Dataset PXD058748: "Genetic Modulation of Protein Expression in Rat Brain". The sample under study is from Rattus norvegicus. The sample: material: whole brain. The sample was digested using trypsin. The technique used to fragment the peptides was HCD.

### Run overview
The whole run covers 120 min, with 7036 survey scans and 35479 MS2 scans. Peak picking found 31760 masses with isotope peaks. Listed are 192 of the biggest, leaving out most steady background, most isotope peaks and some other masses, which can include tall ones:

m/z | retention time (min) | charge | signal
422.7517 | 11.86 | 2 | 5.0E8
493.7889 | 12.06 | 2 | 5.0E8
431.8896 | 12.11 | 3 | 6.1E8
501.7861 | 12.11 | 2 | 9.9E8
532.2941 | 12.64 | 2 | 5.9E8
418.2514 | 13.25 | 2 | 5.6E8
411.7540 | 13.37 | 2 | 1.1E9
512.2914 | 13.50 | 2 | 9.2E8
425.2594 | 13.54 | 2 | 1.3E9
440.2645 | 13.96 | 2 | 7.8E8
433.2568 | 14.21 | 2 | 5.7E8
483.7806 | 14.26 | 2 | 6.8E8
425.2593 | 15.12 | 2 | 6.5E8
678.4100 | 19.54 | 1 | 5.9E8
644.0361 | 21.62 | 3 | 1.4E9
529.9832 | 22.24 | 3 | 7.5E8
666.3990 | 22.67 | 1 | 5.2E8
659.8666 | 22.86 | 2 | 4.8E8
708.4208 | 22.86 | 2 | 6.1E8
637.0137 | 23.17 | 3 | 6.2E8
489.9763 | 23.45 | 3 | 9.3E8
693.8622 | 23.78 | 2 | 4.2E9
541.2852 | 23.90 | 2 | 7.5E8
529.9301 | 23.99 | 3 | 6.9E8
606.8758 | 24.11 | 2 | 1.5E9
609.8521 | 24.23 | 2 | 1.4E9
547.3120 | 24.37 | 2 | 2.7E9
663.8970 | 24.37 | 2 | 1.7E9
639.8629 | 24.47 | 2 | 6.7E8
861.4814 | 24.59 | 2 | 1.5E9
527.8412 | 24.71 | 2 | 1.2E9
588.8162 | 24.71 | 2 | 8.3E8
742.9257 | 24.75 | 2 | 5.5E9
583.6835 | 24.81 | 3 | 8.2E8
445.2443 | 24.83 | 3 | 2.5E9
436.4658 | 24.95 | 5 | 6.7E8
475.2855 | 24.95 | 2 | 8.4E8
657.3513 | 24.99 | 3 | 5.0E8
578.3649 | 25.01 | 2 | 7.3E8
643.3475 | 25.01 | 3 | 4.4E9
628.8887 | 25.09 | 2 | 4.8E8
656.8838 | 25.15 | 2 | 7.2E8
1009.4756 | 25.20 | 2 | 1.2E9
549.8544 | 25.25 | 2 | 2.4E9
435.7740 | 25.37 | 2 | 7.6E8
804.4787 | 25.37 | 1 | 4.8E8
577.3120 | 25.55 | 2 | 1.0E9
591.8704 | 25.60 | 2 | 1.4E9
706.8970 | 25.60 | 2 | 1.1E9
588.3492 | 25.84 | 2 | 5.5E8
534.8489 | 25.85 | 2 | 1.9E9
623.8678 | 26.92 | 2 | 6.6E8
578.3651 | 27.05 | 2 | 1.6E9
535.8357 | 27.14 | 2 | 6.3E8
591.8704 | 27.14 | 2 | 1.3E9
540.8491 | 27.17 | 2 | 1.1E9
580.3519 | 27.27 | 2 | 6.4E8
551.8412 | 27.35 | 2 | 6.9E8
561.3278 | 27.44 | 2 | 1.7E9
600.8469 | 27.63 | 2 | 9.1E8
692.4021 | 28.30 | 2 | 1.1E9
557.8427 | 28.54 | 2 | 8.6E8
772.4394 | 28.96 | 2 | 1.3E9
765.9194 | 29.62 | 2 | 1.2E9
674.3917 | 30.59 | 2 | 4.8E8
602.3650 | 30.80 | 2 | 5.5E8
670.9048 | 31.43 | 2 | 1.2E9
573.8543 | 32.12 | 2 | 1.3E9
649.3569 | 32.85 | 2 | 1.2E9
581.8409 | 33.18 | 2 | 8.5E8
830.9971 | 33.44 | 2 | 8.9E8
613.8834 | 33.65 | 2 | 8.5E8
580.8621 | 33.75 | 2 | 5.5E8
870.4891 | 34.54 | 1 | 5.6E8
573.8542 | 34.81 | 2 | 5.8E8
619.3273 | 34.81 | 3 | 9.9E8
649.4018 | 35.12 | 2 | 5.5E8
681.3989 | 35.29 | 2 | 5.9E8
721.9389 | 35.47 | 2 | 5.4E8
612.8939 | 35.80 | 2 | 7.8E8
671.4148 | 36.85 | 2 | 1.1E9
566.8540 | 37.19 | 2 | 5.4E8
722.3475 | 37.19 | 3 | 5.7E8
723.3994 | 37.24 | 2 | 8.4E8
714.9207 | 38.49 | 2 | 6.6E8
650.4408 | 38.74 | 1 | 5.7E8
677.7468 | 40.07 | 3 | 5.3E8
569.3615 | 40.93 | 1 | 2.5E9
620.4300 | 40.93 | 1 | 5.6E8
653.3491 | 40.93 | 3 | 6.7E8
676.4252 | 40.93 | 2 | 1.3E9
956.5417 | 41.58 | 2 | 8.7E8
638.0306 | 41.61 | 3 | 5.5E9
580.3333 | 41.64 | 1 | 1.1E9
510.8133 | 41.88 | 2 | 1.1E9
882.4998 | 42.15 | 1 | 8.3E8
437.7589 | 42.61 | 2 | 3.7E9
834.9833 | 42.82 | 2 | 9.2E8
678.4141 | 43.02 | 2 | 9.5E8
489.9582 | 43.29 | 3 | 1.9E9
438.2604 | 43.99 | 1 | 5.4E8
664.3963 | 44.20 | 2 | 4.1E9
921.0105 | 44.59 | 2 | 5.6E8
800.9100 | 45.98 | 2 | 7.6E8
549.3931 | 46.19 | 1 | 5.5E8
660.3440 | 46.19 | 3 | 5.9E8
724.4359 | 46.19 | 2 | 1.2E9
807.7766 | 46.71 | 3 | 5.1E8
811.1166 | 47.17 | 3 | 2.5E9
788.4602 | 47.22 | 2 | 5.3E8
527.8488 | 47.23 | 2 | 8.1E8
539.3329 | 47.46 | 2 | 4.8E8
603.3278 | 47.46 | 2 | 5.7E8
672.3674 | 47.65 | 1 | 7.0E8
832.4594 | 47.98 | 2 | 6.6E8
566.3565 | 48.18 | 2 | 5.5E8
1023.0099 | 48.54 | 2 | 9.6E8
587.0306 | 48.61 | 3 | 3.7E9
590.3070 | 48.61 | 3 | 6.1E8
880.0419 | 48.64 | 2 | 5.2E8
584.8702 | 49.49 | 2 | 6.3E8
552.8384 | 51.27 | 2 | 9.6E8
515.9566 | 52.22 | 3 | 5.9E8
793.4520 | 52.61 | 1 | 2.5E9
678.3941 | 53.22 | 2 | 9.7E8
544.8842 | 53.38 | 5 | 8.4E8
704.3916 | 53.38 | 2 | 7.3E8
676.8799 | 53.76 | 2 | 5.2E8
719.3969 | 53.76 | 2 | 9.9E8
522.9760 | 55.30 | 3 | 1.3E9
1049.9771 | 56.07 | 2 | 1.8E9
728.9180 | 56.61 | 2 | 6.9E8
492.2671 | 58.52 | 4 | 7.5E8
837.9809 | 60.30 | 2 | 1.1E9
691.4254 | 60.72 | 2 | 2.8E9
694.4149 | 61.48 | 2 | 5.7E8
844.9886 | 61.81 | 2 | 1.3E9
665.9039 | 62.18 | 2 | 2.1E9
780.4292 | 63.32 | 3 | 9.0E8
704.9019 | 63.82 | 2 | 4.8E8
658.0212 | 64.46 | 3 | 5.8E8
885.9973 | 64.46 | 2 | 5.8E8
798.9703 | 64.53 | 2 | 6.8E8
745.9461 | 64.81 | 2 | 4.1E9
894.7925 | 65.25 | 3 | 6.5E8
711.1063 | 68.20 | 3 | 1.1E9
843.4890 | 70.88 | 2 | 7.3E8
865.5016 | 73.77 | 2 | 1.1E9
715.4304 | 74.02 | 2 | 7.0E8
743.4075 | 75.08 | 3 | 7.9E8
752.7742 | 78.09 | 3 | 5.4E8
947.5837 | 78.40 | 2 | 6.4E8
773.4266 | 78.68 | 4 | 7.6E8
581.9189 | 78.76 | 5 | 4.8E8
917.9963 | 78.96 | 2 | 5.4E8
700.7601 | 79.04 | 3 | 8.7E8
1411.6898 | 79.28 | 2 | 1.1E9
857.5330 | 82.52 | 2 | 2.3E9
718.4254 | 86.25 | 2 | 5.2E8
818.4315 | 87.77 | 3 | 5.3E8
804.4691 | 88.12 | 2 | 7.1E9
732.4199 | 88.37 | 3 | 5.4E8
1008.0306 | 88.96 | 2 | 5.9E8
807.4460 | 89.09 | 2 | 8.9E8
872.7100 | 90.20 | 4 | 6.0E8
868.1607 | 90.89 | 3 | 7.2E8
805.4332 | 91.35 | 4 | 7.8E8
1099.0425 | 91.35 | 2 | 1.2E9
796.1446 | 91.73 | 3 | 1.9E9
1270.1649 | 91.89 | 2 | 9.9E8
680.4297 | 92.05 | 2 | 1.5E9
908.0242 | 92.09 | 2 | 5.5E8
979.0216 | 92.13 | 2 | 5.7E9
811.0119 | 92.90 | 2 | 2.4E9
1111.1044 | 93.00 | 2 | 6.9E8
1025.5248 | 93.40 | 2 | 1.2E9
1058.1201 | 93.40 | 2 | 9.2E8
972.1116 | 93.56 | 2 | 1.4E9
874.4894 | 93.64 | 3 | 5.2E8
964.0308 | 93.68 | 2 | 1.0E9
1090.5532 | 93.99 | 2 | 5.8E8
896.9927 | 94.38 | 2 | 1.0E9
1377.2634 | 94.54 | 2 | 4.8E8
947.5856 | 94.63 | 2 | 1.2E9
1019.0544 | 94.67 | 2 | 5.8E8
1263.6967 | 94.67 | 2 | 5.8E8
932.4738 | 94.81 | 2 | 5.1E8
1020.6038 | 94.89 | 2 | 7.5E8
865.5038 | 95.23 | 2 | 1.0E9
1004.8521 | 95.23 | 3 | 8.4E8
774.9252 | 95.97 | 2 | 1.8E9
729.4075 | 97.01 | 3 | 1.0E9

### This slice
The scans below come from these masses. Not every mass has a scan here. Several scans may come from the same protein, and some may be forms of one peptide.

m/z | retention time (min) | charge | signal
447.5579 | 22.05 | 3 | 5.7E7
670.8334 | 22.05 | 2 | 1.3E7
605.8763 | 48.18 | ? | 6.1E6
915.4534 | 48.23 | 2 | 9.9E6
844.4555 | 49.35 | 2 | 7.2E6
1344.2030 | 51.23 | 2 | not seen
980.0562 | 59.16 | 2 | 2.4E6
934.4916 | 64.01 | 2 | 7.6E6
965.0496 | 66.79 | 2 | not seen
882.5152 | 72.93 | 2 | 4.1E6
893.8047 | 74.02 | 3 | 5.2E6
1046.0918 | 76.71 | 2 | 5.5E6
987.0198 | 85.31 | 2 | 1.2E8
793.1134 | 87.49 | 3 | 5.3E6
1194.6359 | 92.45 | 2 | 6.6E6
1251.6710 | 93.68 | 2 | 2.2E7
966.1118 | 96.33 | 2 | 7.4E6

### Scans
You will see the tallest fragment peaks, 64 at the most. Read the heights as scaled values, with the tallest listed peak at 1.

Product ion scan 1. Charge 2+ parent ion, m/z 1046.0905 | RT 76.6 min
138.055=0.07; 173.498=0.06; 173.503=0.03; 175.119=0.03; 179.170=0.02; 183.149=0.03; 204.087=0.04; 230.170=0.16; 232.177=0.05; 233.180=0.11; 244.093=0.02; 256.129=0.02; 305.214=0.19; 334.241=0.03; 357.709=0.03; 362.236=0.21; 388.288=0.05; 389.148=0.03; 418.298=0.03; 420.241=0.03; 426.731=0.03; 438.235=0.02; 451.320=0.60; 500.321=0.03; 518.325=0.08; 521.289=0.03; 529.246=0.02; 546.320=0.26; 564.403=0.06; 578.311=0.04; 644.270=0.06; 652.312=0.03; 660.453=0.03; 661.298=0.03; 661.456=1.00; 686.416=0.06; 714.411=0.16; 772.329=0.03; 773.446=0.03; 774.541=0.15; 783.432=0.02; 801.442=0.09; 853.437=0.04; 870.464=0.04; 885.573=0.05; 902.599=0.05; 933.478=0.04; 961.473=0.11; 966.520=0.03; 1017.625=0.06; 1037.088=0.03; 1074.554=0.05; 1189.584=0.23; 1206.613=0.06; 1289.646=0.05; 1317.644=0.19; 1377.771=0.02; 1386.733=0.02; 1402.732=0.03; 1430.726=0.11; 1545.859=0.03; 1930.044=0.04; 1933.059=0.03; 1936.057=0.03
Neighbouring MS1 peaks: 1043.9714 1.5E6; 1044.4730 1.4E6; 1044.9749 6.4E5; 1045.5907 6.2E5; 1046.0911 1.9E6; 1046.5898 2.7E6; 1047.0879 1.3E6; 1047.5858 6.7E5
Putative peptide: [+304.2071]-GPSPASC[+57.0215]IDQLPIK[+304.2071]
Confidence in the match: secure, 99%
Protein: Synaptotagmin-11 (Syt11, O08835)
Peak assignments: 244.093 internal DQ, 256.129 internal SPA, 305.214 cleaved tag, 334.241 a1, 362.236 b1, 389.148 internal C[+57.0215]ID, 451.320 y1, 518.325 a3, 529.246 internal PASC[+57.0215]I, 546.320 b3, 564.403 y2, 644.270 internal PASC[+57.0215]ID, 661.456 y3, 686.416 a5, 714.411 b5, 773.446 a6, 774.541 y4, 783.432 b6-H2O, 801.442 b6, 885.573 y5-NH3, 902.599 y5, 933.478 a7, 961.473 b7, 1017.625 y6, 1037.088 precursor-H2O^2, 1074.554 b8, 1189.584 b9, 1289.646 a10, 1317.644 b10, 1377.771 y9, 1402.732 a11, 1430.726 b11, 1545.859 y11

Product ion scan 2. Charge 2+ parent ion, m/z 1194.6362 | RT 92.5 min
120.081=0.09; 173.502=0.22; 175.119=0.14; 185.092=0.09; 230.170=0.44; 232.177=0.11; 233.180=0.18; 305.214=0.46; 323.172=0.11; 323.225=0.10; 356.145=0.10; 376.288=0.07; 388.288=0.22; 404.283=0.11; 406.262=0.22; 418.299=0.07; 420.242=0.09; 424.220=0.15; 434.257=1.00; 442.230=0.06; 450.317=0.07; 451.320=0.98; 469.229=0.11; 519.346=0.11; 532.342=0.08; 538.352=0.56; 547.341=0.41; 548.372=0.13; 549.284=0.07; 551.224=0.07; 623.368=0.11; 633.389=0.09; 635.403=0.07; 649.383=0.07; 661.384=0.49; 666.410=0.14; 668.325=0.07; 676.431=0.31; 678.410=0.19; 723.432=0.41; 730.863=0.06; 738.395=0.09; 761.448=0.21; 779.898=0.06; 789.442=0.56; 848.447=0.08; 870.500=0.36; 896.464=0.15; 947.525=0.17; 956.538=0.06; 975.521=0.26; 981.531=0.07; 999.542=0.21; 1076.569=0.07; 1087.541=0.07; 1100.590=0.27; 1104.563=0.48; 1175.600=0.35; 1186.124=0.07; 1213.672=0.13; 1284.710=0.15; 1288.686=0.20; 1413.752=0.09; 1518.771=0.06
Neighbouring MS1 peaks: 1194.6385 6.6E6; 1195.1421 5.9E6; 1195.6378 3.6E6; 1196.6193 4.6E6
Putative peptide: [+304.2071]-ELNQWEALTEFGQSK[+304.2071]
Confidence in the match: secure, 99%
Protein: Transformation/transcription domain-associated protein (Trrap, A0ABK0M266)
Peak assignments: 120.081 F immonium, 305.214 cleaved tag, 406.262 a1, 434.257 b1, 451.320 y1, 519.346 a2, 538.352 y2, 547.341 b2, 633.389 a3, 649.383 y3-NH3, 661.384 b3, 666.410 y3, 723.432 y4, 761.448 a4, 789.442 b4, 870.500 y5, 947.525 a5, 975.521 b5, 981.531 y6-H2O, 999.542 y6, 1076.569 a6, 1087.541 b6-NH3, 1100.590 y7, 1104.563 b6, 1175.600 b7, 1186.124 precursor-NH3^2, 1213.672 y8, 1284.710 y9, 1288.686 b8, 1413.752 y10, 1518.771 b10

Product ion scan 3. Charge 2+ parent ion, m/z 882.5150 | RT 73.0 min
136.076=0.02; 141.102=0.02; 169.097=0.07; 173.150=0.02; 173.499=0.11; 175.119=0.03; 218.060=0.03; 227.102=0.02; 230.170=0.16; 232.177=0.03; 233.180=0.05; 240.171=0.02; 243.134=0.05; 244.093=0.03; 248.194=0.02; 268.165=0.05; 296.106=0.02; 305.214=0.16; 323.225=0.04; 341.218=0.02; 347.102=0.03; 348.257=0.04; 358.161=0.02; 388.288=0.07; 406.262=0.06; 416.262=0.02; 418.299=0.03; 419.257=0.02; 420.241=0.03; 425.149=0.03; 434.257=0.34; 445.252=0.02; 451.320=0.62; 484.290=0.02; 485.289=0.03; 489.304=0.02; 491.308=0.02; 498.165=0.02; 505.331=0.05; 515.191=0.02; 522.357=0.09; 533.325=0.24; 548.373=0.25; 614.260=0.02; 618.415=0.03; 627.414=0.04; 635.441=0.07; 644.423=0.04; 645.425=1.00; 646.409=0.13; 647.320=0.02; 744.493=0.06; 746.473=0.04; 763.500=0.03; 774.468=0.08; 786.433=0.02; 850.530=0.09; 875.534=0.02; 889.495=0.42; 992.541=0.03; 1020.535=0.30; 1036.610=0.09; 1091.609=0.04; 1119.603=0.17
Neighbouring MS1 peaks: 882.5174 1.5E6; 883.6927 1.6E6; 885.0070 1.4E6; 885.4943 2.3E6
Putative peptide: [+304.2071]-EVLQDMVPPK[+304.2071]
Confidence in the match: secure, 99%
Protein: Transformation/transcription domain-associated protein (Trrap, A0ABK0M266)
Peak assignments: 244.093 internal QD, 305.214 cleaved tag, 341.218 internal VLQ, 406.262 a1, 434.257 b1, 451.320 y1, 505.331 a2, 533.325 b2, 548.373 y2, 618.415 a3, 627.414 y3-H2O, 645.425 y3, 646.409 b3, 744.493 y4, 746.473 a4, 774.468 b4, 875.534 y5, 889.495 b5, 992.541 a6, 1020.535 b6, 1091.609 a7, 1119.603 b7

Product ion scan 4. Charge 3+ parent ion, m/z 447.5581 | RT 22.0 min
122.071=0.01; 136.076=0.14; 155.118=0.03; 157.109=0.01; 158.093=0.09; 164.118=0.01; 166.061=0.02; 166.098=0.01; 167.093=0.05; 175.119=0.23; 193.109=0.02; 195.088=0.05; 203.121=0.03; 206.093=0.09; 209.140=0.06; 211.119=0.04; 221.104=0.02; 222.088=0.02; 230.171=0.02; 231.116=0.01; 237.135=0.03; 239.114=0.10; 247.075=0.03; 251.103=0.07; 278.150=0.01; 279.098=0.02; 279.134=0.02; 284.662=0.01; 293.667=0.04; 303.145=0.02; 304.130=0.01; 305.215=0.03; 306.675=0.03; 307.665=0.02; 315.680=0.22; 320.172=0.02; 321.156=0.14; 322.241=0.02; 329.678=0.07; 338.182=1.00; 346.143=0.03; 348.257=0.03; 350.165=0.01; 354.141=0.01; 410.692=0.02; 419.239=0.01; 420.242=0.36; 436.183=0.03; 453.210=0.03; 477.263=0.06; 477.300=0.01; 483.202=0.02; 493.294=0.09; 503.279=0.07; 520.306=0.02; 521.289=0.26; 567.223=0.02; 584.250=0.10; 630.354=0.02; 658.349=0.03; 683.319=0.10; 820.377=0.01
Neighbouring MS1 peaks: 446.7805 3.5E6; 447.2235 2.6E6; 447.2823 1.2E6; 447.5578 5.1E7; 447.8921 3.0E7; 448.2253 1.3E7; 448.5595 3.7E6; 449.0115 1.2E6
Putative peptide: [+304.2071]-DTHVMDYR
Confidence in the match: secure, 99%
Protein: Proteasome activator complex subunit 2 (Psme2, Q63798)
Peak assignments: 136.076 Y immonium, 157.109 y1-H2O, 158.093 y1-NH3, 175.119 y1, 203.121 internal VM-CO, 209.140 internal HV-CO, 211.119 internal TH-CO, 221.104 internal TH-H2O, 231.116 internal VM, 237.135 internal HV, 239.114 internal TH, 247.075 internal MD, 251.103 internal DY-CO, 279.098 internal DY, 305.215 cleaved tag, 320.172 y2-H2O, 321.156 y2-NH3, 329.678 b3^2, 338.182 y2, 346.143 internal VMD, 410.692 y6^2, 420.242 b1, 436.183 y3-NH3, 453.210 y3, 483.202 internal HVMD, 493.294 a2, 503.279 b2-H2O, 521.289 b2, 567.223 y4-NH3, 584.250 y4, 630.354 a3, 658.349 b3, 683.319 y5, 820.377 y6

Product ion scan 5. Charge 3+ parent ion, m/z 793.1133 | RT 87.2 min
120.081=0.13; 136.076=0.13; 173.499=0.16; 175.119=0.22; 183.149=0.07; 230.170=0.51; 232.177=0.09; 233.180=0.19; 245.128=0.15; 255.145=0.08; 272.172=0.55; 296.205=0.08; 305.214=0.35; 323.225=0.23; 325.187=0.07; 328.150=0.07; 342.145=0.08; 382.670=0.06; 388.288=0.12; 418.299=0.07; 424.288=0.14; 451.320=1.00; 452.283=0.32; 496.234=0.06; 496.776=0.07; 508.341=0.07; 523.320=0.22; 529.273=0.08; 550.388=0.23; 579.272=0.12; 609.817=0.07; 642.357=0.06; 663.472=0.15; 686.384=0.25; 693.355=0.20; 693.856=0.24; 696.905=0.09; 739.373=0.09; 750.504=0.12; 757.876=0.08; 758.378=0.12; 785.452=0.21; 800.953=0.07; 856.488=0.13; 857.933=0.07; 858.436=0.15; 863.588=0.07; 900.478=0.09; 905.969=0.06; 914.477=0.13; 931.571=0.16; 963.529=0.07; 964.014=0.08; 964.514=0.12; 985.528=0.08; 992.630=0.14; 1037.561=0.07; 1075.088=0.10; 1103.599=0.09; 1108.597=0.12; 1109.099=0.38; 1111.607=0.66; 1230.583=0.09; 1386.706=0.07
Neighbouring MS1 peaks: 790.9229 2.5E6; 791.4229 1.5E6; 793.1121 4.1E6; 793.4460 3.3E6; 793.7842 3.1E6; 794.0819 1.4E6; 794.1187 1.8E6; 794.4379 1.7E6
Putative peptide: [+304.2071]-FAYVAEREDELSLVK[+304.2071]
Confidence in the match: secure, 99%
Protein: Cytoplasmic protein (Nck2, A6INR5)
Peak assignments: 120.081 F immonium, 136.076 Y immonium, 305.214 cleaved tag, 424.288 a1, 451.320 y1, 452.283 b1, 523.320 b2, 550.388 y2, 663.472 y3, 686.384 b3, 693.355 b9^2, 693.856 b9^2 iso1, 696.905 y9^2, 750.504 y4, 757.876 b10^2, 758.378 b10^2 iso1, 785.452 b4, 856.488 b5, 857.933 b12^2, 863.588 y5, 905.969 b13-NH3^2, 914.477 b13^2, 963.529 y14^2, 964.014 b14^2, 964.514 b14^2 iso1, 985.528 b6, 992.630 y6

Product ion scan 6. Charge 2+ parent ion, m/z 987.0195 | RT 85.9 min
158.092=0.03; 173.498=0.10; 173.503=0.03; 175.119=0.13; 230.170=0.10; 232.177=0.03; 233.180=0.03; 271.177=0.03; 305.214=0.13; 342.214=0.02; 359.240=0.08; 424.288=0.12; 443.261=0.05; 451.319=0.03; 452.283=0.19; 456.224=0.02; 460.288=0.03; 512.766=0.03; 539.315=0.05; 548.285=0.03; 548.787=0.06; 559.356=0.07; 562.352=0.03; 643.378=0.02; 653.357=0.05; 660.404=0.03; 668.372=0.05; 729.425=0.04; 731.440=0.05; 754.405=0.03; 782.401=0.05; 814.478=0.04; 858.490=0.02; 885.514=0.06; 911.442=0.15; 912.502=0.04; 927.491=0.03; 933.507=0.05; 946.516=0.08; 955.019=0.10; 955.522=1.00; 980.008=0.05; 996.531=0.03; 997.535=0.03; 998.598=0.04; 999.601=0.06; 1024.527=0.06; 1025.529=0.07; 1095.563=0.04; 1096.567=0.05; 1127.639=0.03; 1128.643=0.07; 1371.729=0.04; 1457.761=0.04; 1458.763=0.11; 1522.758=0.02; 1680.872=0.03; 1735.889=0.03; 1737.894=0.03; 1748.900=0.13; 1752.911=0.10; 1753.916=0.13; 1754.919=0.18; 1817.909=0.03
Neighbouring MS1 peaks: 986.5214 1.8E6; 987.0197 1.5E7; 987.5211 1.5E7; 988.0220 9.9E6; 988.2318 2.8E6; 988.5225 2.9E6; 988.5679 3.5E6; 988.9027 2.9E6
Putative peptide: [+304.2071]-FSNEEIAM[+15.9949]ATVTALR
Confidence in the match: secure, 99%
Protein: Fructose-bisphosphate aldolase A (Aldoa, P05065)
Peak assignments: 158.092 y1-NH3, 175.119 y1, 271.177 y2-NH3, 305.214 cleaved tag, 342.214 y3-NH3, 359.240 y3, 424.288 a1, 443.261 y4-NH3, 452.283 b1, 460.288 y4, 539.315 b2, 559.356 y5, 643.378 y6-NH3, 653.357 b3, 660.404 y6, 731.440 y7, 754.405 a4, 782.401 b4, 814.478 y8-CH4SO, 885.514 y9-CH4SO, 911.442 b5, 955.019 precursor-CH4SO^2, 996.531 a6, 997.535 a6 iso1, 998.598 y10-CH4SO, 1024.527 b6, 1025.529 b6 iso1, 1095.563 b7, 1096.567 b7 iso1, 1127.639 y11-CH4SO, 1457.761 y14-CH4SO

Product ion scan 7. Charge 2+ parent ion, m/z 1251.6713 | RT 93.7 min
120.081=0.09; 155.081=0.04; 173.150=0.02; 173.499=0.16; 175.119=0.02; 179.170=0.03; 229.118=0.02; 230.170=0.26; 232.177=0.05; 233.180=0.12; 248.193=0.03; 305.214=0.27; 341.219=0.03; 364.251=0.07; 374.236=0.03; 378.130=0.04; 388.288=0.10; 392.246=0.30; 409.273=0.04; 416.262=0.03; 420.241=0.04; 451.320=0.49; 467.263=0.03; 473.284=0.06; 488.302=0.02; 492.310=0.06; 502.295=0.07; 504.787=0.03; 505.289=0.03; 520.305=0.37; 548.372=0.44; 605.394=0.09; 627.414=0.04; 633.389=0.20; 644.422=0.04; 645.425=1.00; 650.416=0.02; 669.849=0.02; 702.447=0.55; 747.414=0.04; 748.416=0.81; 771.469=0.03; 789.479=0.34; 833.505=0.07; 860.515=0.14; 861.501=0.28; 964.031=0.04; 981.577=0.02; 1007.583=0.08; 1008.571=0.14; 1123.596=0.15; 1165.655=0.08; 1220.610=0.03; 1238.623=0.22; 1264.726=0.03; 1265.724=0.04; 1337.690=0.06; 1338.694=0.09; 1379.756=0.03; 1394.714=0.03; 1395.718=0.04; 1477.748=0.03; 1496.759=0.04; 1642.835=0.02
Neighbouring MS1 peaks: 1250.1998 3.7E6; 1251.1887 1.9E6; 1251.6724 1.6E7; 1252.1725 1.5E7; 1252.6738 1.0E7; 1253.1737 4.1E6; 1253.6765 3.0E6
Putative peptide: [+304.2071]-SQLDLFDDVGTFASGPPK[+304.2071]
Confidence in the match: secure, 99%
Protein: ADP-ribosylation factor GTPase-activating protein 2 (Arfgap2, Q3MID3)
Peak assignments: 120.081 F immonium, 155.081 internal GP, 229.118 internal LD, 305.214 cleaved tag, 364.251 a1, 378.130 internal FDD, 392.246 b1, 451.320 y1, 492.310 a2, 502.295 b2-H2O, 520.305 b2, 548.372 y2, 605.394 a3, 627.414 y3-H2O, 633.389 b3, 645.425 y3, 702.447 y4, 748.416 b4, 771.469 y5-H2O, 789.479 y5, 833.505 a5, 860.515 y6, 861.501 b5, 1007.583 y7, 1008.571 b6, 1123.596 b7, 1165.655 y9, 1220.610 b8-H2O, 1238.623 b8, 1264.726 y10, 1265.724 y10 iso1, 1337.690 b9, 1338.694 b9 iso1, 1379.756 y11, 1394.714 b10, 1395.718 b10 iso1, 1477.748 b11-H2O, 1642.835 b12

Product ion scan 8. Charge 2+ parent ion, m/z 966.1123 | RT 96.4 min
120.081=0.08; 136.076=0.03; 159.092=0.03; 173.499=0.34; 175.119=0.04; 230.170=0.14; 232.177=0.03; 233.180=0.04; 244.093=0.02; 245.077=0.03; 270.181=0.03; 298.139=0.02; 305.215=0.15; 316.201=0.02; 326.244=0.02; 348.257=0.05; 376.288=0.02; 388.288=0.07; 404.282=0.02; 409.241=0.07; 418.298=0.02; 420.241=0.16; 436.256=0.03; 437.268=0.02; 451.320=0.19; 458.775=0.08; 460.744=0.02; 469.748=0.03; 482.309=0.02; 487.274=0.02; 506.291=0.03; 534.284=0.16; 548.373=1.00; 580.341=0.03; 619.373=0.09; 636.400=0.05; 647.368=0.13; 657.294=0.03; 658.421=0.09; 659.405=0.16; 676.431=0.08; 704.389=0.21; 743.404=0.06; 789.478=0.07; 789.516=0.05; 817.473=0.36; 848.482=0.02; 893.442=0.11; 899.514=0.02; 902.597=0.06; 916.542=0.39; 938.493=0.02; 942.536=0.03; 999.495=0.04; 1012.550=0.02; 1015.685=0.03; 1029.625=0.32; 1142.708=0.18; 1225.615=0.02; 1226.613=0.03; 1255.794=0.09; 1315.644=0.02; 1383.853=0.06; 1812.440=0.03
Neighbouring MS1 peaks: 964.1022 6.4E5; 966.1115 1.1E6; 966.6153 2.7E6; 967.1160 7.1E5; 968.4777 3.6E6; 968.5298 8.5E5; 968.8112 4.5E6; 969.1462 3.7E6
Putative peptide: [+304.2071]-DNIGLVLLLQPK[+304.2071]
Confidence in the match: secure, 99%
Protein: Angel homolog 2 (Angel2, F1LT13)
Peak assignments: 270.181 internal GLV, 305.215 cleaved tag, 326.244 internal LVL, 420.241 b1, 451.320 y1, 506.291 a2, 534.284 b2, 548.373 y2, 619.373 a3, 647.368 b3, 658.421 y3-H2O, 659.405 y3-NH3, 676.431 y3, 704.389 b4, 789.478 a5, 789.516 y4, 817.473 b5, 899.514 b6-NH3, 902.597 y5, 916.542 b6, 1015.685 y6, 1029.625 b7, 1142.708 b8, 1255.794 b9, 1383.853 b10

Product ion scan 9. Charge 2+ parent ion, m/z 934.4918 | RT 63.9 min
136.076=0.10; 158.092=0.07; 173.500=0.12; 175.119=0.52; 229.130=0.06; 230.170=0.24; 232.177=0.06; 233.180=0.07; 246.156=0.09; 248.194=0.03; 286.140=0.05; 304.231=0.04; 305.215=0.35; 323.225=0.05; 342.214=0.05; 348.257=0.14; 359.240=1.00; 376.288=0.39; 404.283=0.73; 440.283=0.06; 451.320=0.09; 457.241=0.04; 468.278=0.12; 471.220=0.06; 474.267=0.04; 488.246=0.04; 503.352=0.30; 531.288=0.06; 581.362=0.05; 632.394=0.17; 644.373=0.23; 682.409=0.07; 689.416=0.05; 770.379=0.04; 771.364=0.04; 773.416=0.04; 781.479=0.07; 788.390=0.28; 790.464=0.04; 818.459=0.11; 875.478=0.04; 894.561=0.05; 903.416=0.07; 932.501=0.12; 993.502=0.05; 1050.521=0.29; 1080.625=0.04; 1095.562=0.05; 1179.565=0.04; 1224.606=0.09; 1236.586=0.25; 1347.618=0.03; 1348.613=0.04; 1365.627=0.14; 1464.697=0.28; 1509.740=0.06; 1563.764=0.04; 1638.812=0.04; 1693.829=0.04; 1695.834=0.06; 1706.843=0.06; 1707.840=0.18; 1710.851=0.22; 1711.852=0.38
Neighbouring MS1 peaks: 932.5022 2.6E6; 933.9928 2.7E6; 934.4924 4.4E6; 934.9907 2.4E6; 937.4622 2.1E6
Putative peptide: [+304.2071]-VVEGEGGYELGDLAR
Confidence in the match: secure, 99%
Protein: Phospholipid phosphatase-related protein type 3 (Plppr3, Q7TMB0)
Peak assignments: 136.076 Y immonium, 158.092 y1-NH3, 175.119 y1, 229.130 y2-NH3, 246.156 y2, 286.140 internal VEG, 305.215 cleaved tag, 342.214 y3-NH3, 359.240 y3, 376.288 a1, 404.283 b1, 457.241 y4-NH3, 474.267 y4, 488.246 y9-H2O^2, 503.352 b2, 531.288 y5, 632.394 b3, 644.373 y6, 689.416 b4, 773.416 y7, 790.464 a5, 818.459 b5, 875.478 b6, 932.501 b7, 993.502 y9, 1050.521 y10, 1095.562 b8, 1179.565 y11, 1224.606 b9, 1236.586 y12, 1347.618 y13-H2O, 1348.613 y13-NH3, 1365.627 y13, 1464.697 y14, 1509.740 b12

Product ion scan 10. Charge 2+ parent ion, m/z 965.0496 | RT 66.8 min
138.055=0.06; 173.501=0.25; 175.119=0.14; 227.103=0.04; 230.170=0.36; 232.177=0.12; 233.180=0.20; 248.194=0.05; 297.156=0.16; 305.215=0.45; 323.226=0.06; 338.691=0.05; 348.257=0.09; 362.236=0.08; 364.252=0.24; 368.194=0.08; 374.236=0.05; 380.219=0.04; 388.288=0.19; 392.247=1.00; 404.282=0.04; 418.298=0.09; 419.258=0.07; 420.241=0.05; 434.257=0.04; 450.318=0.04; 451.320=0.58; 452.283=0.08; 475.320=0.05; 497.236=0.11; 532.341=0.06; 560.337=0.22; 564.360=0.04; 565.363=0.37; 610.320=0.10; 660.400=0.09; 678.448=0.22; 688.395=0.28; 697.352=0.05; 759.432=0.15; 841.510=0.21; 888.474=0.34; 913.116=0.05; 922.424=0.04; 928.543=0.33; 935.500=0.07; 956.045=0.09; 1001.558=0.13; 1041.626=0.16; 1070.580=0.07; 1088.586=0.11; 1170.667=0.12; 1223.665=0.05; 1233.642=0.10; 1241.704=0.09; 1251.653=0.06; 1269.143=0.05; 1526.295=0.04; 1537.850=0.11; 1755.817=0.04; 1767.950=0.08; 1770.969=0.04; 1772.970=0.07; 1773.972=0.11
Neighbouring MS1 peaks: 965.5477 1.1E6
Putative peptide: [+304.2071]-SPAQAELSYLNK[+304.2071]
Confidence in the match: secure, 99%
Protein: Band 4.1-like protein 4B (Epb41l4b, B2RYE5)
Peak assignments: 297.156 internal PAQ, 305.215 cleaved tag, 364.252 a1, 368.194 internal PAQA, 392.247 b1, 451.320 y1, 497.236 internal PAQAE, 532.341 a3, 560.337 b3, 565.363 y2, 610.320 internal PAQAEL, 660.400 a4, 678.448 y3, 688.395 b4, 759.432 b5, 841.510 y4, 888.474 b6, 928.543 y5, 956.045 precursor-H2O^2, 1001.558 b7, 1041.626 y6, 1070.580 b8-H2O, 1088.586 b8, 1170.667 y7, 1223.665 a9, 1233.642 b9-H2O, 1241.704 y8, 1251.653 b9, 1537.850 y11

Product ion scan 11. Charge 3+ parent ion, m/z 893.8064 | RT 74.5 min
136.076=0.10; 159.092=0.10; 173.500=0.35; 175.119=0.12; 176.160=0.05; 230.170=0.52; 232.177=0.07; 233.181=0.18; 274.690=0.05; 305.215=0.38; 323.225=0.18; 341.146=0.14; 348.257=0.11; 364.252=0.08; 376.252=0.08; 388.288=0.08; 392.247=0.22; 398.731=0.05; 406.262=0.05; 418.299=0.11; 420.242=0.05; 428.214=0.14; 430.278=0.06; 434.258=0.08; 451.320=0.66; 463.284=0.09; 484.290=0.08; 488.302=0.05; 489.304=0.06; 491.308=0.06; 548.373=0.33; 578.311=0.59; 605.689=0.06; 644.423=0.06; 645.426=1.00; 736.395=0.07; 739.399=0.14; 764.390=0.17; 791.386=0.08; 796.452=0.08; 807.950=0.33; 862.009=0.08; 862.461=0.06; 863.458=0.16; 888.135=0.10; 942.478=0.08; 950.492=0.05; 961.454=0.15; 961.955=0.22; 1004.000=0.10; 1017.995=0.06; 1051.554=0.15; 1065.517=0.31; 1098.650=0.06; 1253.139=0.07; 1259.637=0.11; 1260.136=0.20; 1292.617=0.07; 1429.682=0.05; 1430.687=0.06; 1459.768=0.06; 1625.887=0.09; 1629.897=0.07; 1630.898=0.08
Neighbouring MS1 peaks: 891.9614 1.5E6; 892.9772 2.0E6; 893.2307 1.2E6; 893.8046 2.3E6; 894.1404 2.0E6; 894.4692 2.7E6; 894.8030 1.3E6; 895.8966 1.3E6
Putative peptide: [+304.2071]-SADWVSDWSSRPENIPPK[+304.2071]
Confidence in the match: secure, 99%
Protein: Bnip3l protein (Bnip3l, Q66HQ4)
Peak assignments: 159.092 W immonium, 274.690 y2^2, 305.215 cleaved tag, 341.146 internal PEN, 364.252 a1, 392.247 b1, 451.320 y1, 463.284 b2, 548.373 y2, 578.311 b3, 645.426 y3, 736.395 a4, 764.390 b4, 791.386 b11^2, 807.950 y11^2, 863.458 b5, 888.135 precursor-NH3^3, 950.492 b6, 961.454 b14^2, 961.955 b14^2 iso1, 1017.995 b15^2, 1051.554 y15^2, 1065.517 b7, 1098.650 y7

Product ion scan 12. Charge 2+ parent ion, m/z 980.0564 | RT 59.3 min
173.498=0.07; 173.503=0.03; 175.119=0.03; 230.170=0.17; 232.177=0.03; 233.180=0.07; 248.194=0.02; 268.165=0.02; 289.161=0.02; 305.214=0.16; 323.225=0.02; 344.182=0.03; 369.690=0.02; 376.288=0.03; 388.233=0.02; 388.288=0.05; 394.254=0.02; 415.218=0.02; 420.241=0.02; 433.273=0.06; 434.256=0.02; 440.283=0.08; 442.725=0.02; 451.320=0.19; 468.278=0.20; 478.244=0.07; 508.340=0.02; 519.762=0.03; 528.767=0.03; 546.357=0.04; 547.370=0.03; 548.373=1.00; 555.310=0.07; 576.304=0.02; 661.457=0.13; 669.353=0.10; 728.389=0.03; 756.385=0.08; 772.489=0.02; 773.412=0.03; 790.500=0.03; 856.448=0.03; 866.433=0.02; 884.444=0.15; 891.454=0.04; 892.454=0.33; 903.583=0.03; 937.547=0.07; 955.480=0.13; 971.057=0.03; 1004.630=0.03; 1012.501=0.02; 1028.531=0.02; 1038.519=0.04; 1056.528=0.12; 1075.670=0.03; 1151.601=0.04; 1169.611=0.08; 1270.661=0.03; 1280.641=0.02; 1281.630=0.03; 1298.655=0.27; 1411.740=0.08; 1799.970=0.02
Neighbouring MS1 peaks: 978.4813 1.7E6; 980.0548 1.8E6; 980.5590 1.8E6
Putative peptide: [+304.2071]-YSNSQATLEIPK[+304.2071]
Confidence in the match: secure, 99%
Protein: Contactin-6 (Cntn6, P97528)
Peak assignments: 305.214 cleaved tag, 344.182 internal TLE, 415.218 internal ATLE, 440.283 a1, 451.320 y1, 468.278 b1, 548.373 y2, 555.310 b2, 661.457 y3, 669.353 b3, 728.389 a4, 756.385 b4, 772.489 y4-H2O, 790.500 y4, 856.448 a5, 866.433 b5-H2O, 884.444 b5, 903.583 y5, 955.480 b6, 971.057 precursor-H2O^2, 1004.630 y6, 1028.531 a7, 1038.519 b7-H2O, 1056.528 b7, 1075.670 y7, 1151.601 b8-H2O, 1169.611 b8, 1270.661 a9, 1280.641 b9-H2O, 1281.630 b9-NH3, 1298.655 b9, 1411.740 b10

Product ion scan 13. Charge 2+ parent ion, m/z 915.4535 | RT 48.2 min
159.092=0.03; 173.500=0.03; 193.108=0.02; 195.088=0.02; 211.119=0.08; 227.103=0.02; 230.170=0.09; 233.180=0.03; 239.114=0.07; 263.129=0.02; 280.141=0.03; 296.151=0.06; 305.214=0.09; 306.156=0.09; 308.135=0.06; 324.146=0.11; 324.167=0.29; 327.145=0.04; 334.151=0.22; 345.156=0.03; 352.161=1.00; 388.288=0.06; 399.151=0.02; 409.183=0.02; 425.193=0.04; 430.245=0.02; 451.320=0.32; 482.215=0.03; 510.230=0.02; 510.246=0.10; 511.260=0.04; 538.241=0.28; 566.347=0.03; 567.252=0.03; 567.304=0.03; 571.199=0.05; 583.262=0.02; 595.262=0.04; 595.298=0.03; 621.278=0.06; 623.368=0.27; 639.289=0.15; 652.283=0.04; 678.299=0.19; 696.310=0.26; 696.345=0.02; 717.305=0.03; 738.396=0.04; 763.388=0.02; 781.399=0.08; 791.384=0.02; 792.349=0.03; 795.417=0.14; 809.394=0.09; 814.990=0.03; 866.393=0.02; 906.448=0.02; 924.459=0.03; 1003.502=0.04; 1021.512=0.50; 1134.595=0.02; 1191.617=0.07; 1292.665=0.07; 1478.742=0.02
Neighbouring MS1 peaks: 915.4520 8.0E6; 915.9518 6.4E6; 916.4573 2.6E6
Putative peptide: [+42.0106]-ATHWTGLPEGDGDK[+304.2071]
Confidence in the match: secure, 99%
Protein: Rho GTPase-activating protein 21 (Arhgap21, A0A8I6GDA1)
Peak assignments: 159.092 W immonium, 211.119 internal TH-CO, 227.103 internal PE, 239.114 internal TH, 296.151 internal HW-CO, 305.214 cleaved tag, 324.146 internal HW, 324.167 a3, 327.145 internal WTG-H2O, 334.151 b3-H2O, 345.156 internal WTG, 352.161 b3, 399.151 internal PEGD, 425.193 internal THW, 451.320 y1, 482.215 internal HWTG, 510.246 a4, 511.260 y7^2, 538.241 b4, 566.347 y2, 571.199 internal PEGDGD, 595.262 b11-H2O^2, 621.278 b5-H2O, 623.368 y3, 639.289 b5, 678.299 b6-H2O, 696.310 b6, 738.396 y4, 781.399 a7, 791.384 b7-H2O, 795.417 y5, 809.394 b7, 906.448 b8, 924.459 y6, 1003.502 y7-H2O, 1021.512 y7, 1134.595 y8, 1191.617 y9, 1292.665 y10, 1478.742 y11

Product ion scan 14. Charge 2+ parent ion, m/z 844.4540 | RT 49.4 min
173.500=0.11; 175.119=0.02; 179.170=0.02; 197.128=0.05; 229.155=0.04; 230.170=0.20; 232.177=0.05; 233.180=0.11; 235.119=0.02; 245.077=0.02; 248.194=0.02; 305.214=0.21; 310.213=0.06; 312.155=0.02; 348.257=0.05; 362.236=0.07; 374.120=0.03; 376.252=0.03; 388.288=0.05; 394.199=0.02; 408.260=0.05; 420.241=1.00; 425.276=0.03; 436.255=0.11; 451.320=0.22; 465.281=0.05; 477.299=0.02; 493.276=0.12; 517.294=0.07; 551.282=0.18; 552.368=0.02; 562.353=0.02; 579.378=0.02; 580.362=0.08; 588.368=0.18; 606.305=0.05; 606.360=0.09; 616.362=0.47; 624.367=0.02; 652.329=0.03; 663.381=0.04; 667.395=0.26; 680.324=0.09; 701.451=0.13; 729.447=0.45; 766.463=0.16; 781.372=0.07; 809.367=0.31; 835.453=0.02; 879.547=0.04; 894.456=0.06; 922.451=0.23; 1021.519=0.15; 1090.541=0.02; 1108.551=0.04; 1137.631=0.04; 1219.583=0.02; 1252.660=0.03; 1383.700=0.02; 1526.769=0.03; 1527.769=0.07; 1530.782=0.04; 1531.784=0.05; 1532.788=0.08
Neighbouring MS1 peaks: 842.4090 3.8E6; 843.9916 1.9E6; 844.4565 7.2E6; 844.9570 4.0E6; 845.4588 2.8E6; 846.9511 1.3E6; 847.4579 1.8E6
Putative peptide: [+304.2071]-MDEEIVSEK[+304.2071]
Confidence in the match: secure, 99%
Protein: Sodium/hydrogen exchanger 6 (Slc9a6, D3ZJ86)
Peak assignments: 305.214 cleaved tag, 374.120 internal DEE, 408.260 a1, 436.255 b1, 451.320 y1, 551.282 b2, 562.353 y2-H2O, 580.362 y2, 652.329 a3, 667.395 y3, 680.324 b3, 766.463 y4, 781.372 a4, 809.367 b4, 835.453 precursor-H2O^2, 879.547 y5, 894.456 a5, 922.451 b5, 1021.519 b6, 1090.541 b7-H2O, 1108.551 b7, 1137.631 y7, 1219.583 b8-H2O, 1252.660 y8

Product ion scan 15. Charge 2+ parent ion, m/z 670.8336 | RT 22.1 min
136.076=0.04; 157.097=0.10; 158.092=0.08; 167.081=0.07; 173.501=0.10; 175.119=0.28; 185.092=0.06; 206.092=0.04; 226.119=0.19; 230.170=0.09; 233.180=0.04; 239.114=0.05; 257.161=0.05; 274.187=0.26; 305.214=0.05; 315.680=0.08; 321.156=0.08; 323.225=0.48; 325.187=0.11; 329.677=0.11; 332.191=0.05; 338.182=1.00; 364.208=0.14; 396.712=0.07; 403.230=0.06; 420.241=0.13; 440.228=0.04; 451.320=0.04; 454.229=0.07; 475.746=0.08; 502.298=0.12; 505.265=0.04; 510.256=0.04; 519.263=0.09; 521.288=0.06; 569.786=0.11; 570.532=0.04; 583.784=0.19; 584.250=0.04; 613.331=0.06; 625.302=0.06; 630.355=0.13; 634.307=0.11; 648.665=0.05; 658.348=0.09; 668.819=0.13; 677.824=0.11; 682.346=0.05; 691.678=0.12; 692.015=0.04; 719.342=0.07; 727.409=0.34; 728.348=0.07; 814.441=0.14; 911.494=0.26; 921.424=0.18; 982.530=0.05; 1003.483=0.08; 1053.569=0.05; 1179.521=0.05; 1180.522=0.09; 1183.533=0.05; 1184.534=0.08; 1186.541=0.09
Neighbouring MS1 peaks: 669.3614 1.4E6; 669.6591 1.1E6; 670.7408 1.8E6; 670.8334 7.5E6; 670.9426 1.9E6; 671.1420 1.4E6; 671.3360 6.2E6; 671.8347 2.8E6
The same neutral mass as scan 4, at another charge and at about the same time. Shared peaks include scan 4's b1, b2, b3, y1, y2 and y4.
Putative peptide: [+304.2071]-DTHVMDYR
Confidence in the match: secure, 99%
Protein: Proteasome activator complex subunit 2 (Psme2, Q63798)
Peak assignments: 136.076 Y immonium, 158.092 y1-NH3, 175.119 y1, 305.214 cleaved tag, 321.156 y2-NH3, 338.182 y2, 420.241 b1, 521.288 b2, 584.250 y4, 630.355 a3, 658.348 b3, 921.424 y7, 1003.483 b6

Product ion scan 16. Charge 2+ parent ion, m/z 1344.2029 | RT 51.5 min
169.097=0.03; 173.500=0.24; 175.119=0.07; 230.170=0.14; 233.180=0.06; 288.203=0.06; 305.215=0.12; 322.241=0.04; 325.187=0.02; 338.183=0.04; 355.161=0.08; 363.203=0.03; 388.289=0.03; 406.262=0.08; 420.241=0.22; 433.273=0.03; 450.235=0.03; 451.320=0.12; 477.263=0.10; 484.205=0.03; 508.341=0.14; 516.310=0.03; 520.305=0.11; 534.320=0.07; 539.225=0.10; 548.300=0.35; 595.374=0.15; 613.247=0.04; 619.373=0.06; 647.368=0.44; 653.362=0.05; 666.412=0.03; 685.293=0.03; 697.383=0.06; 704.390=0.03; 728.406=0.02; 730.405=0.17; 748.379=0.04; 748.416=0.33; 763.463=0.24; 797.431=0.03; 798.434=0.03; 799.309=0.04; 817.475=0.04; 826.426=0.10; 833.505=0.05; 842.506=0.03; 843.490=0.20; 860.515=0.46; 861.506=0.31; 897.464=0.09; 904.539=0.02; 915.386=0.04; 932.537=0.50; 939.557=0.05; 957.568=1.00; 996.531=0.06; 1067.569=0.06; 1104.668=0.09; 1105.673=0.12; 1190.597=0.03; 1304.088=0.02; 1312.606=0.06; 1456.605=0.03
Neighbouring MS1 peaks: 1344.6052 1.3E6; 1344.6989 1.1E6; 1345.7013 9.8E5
Putative peptide: [+304.2071]-DGAVTLAPAADEEGEPPPASGK[+304.2071]
Confidence in the match: secure, 99%
Protein: Spire-type actin nucleation factor 1 (Spire1, A0A0G2JZR0)
Peak assignments: 169.097 internal AP, 305.215 cleaved tag, 355.161 internal PAAD, 363.203 internal PPPA, 420.241 b1, 450.235 internal PPPAS, 451.320 y1, 477.263 b2, 484.205 internal PAADE, 508.341 y2, 520.305 a3, 548.300 b3, 595.374 y3, 613.247 internal PAADEE, 619.373 a4, 647.368 b4, 666.412 y4, 730.405 b5-H2O, 748.416 b5, 763.463 y5, 833.505 a6, 842.506 y6-H2O, 843.490 b6-H2O, 860.515 y6, 861.506 b6, 904.539 a7, 932.537 b7, 939.557 y7-H2O, 957.568 y7

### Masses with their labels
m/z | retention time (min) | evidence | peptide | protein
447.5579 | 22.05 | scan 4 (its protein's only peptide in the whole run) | [+304.2071]-DTHVMDYR | Psme2 (rests on one peptide)
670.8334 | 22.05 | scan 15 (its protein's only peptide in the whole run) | [+304.2071]-DTHVMDYR | Psme2 (rests on one peptide)
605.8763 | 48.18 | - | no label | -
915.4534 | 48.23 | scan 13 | [+42.0106]-ATHWTGLPEGDGDK[+304.2071] | Arhgap21
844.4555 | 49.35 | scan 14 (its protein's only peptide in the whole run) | [+304.2071]-MDEEIVSEK[+304.2071] | Slc9a6 (rests on one peptide)
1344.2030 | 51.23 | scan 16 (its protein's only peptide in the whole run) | [+304.2071]-DGAVTLAPAADEEGEPPPASGK[+304.2071] | Spire1 (rests on one peptide)
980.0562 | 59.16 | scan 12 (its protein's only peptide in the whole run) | [+304.2071]-YSNSQATLEIPK[+304.2071] | Cntn6 (rests on one peptide)
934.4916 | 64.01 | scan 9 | [+304.2071]-VVEGEGGYELGDLAR | Plppr3
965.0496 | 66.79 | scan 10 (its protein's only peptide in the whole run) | [+304.2071]-SPAQAELSYLNK[+304.2071] | Epb41l4b (rests on one peptide)
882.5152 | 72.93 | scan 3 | [+304.2071]-EVLQDMVPPK[+304.2071] | Trrap
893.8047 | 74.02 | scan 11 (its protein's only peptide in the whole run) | [+304.2071]-SADWVSDWSSRPENIPPK[+304.2071] | Bnip3l (rests on one peptide)
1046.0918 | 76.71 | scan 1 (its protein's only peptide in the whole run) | [+304.2071]-GPSPASC[+57.0215]IDQLPIK[+304.2071] | Syt11 (rests on one peptide)
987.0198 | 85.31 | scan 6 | [+304.2071]-FSNEEIAM[+15.9949]ATVTALR | Aldoa
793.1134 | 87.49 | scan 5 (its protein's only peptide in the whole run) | [+304.2071]-FAYVAEREDELSLVK[+304.2071] | Nck2 (rests on one peptide)
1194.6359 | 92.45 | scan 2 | [+304.2071]-ELNQWEALTEFGQSK[+304.2071] | Trrap
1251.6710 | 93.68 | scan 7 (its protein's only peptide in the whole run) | [+304.2071]-SQLDLFDDVGTFASGPPK[+304.2071] | Arfgap2 (rests on one peptide)
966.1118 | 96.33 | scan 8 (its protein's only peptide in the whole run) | [+304.2071]-DNIGLVLLLQPK[+304.2071] | Angel2 (rests on one peptide)

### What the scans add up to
- Scans 2 and 3: 2 peptides of Transformation/transcription domain-associated protein (Trrap, A0ABK0M266). These scans cover residues 1285-1294 and 2837-2851 of its 3899 residues.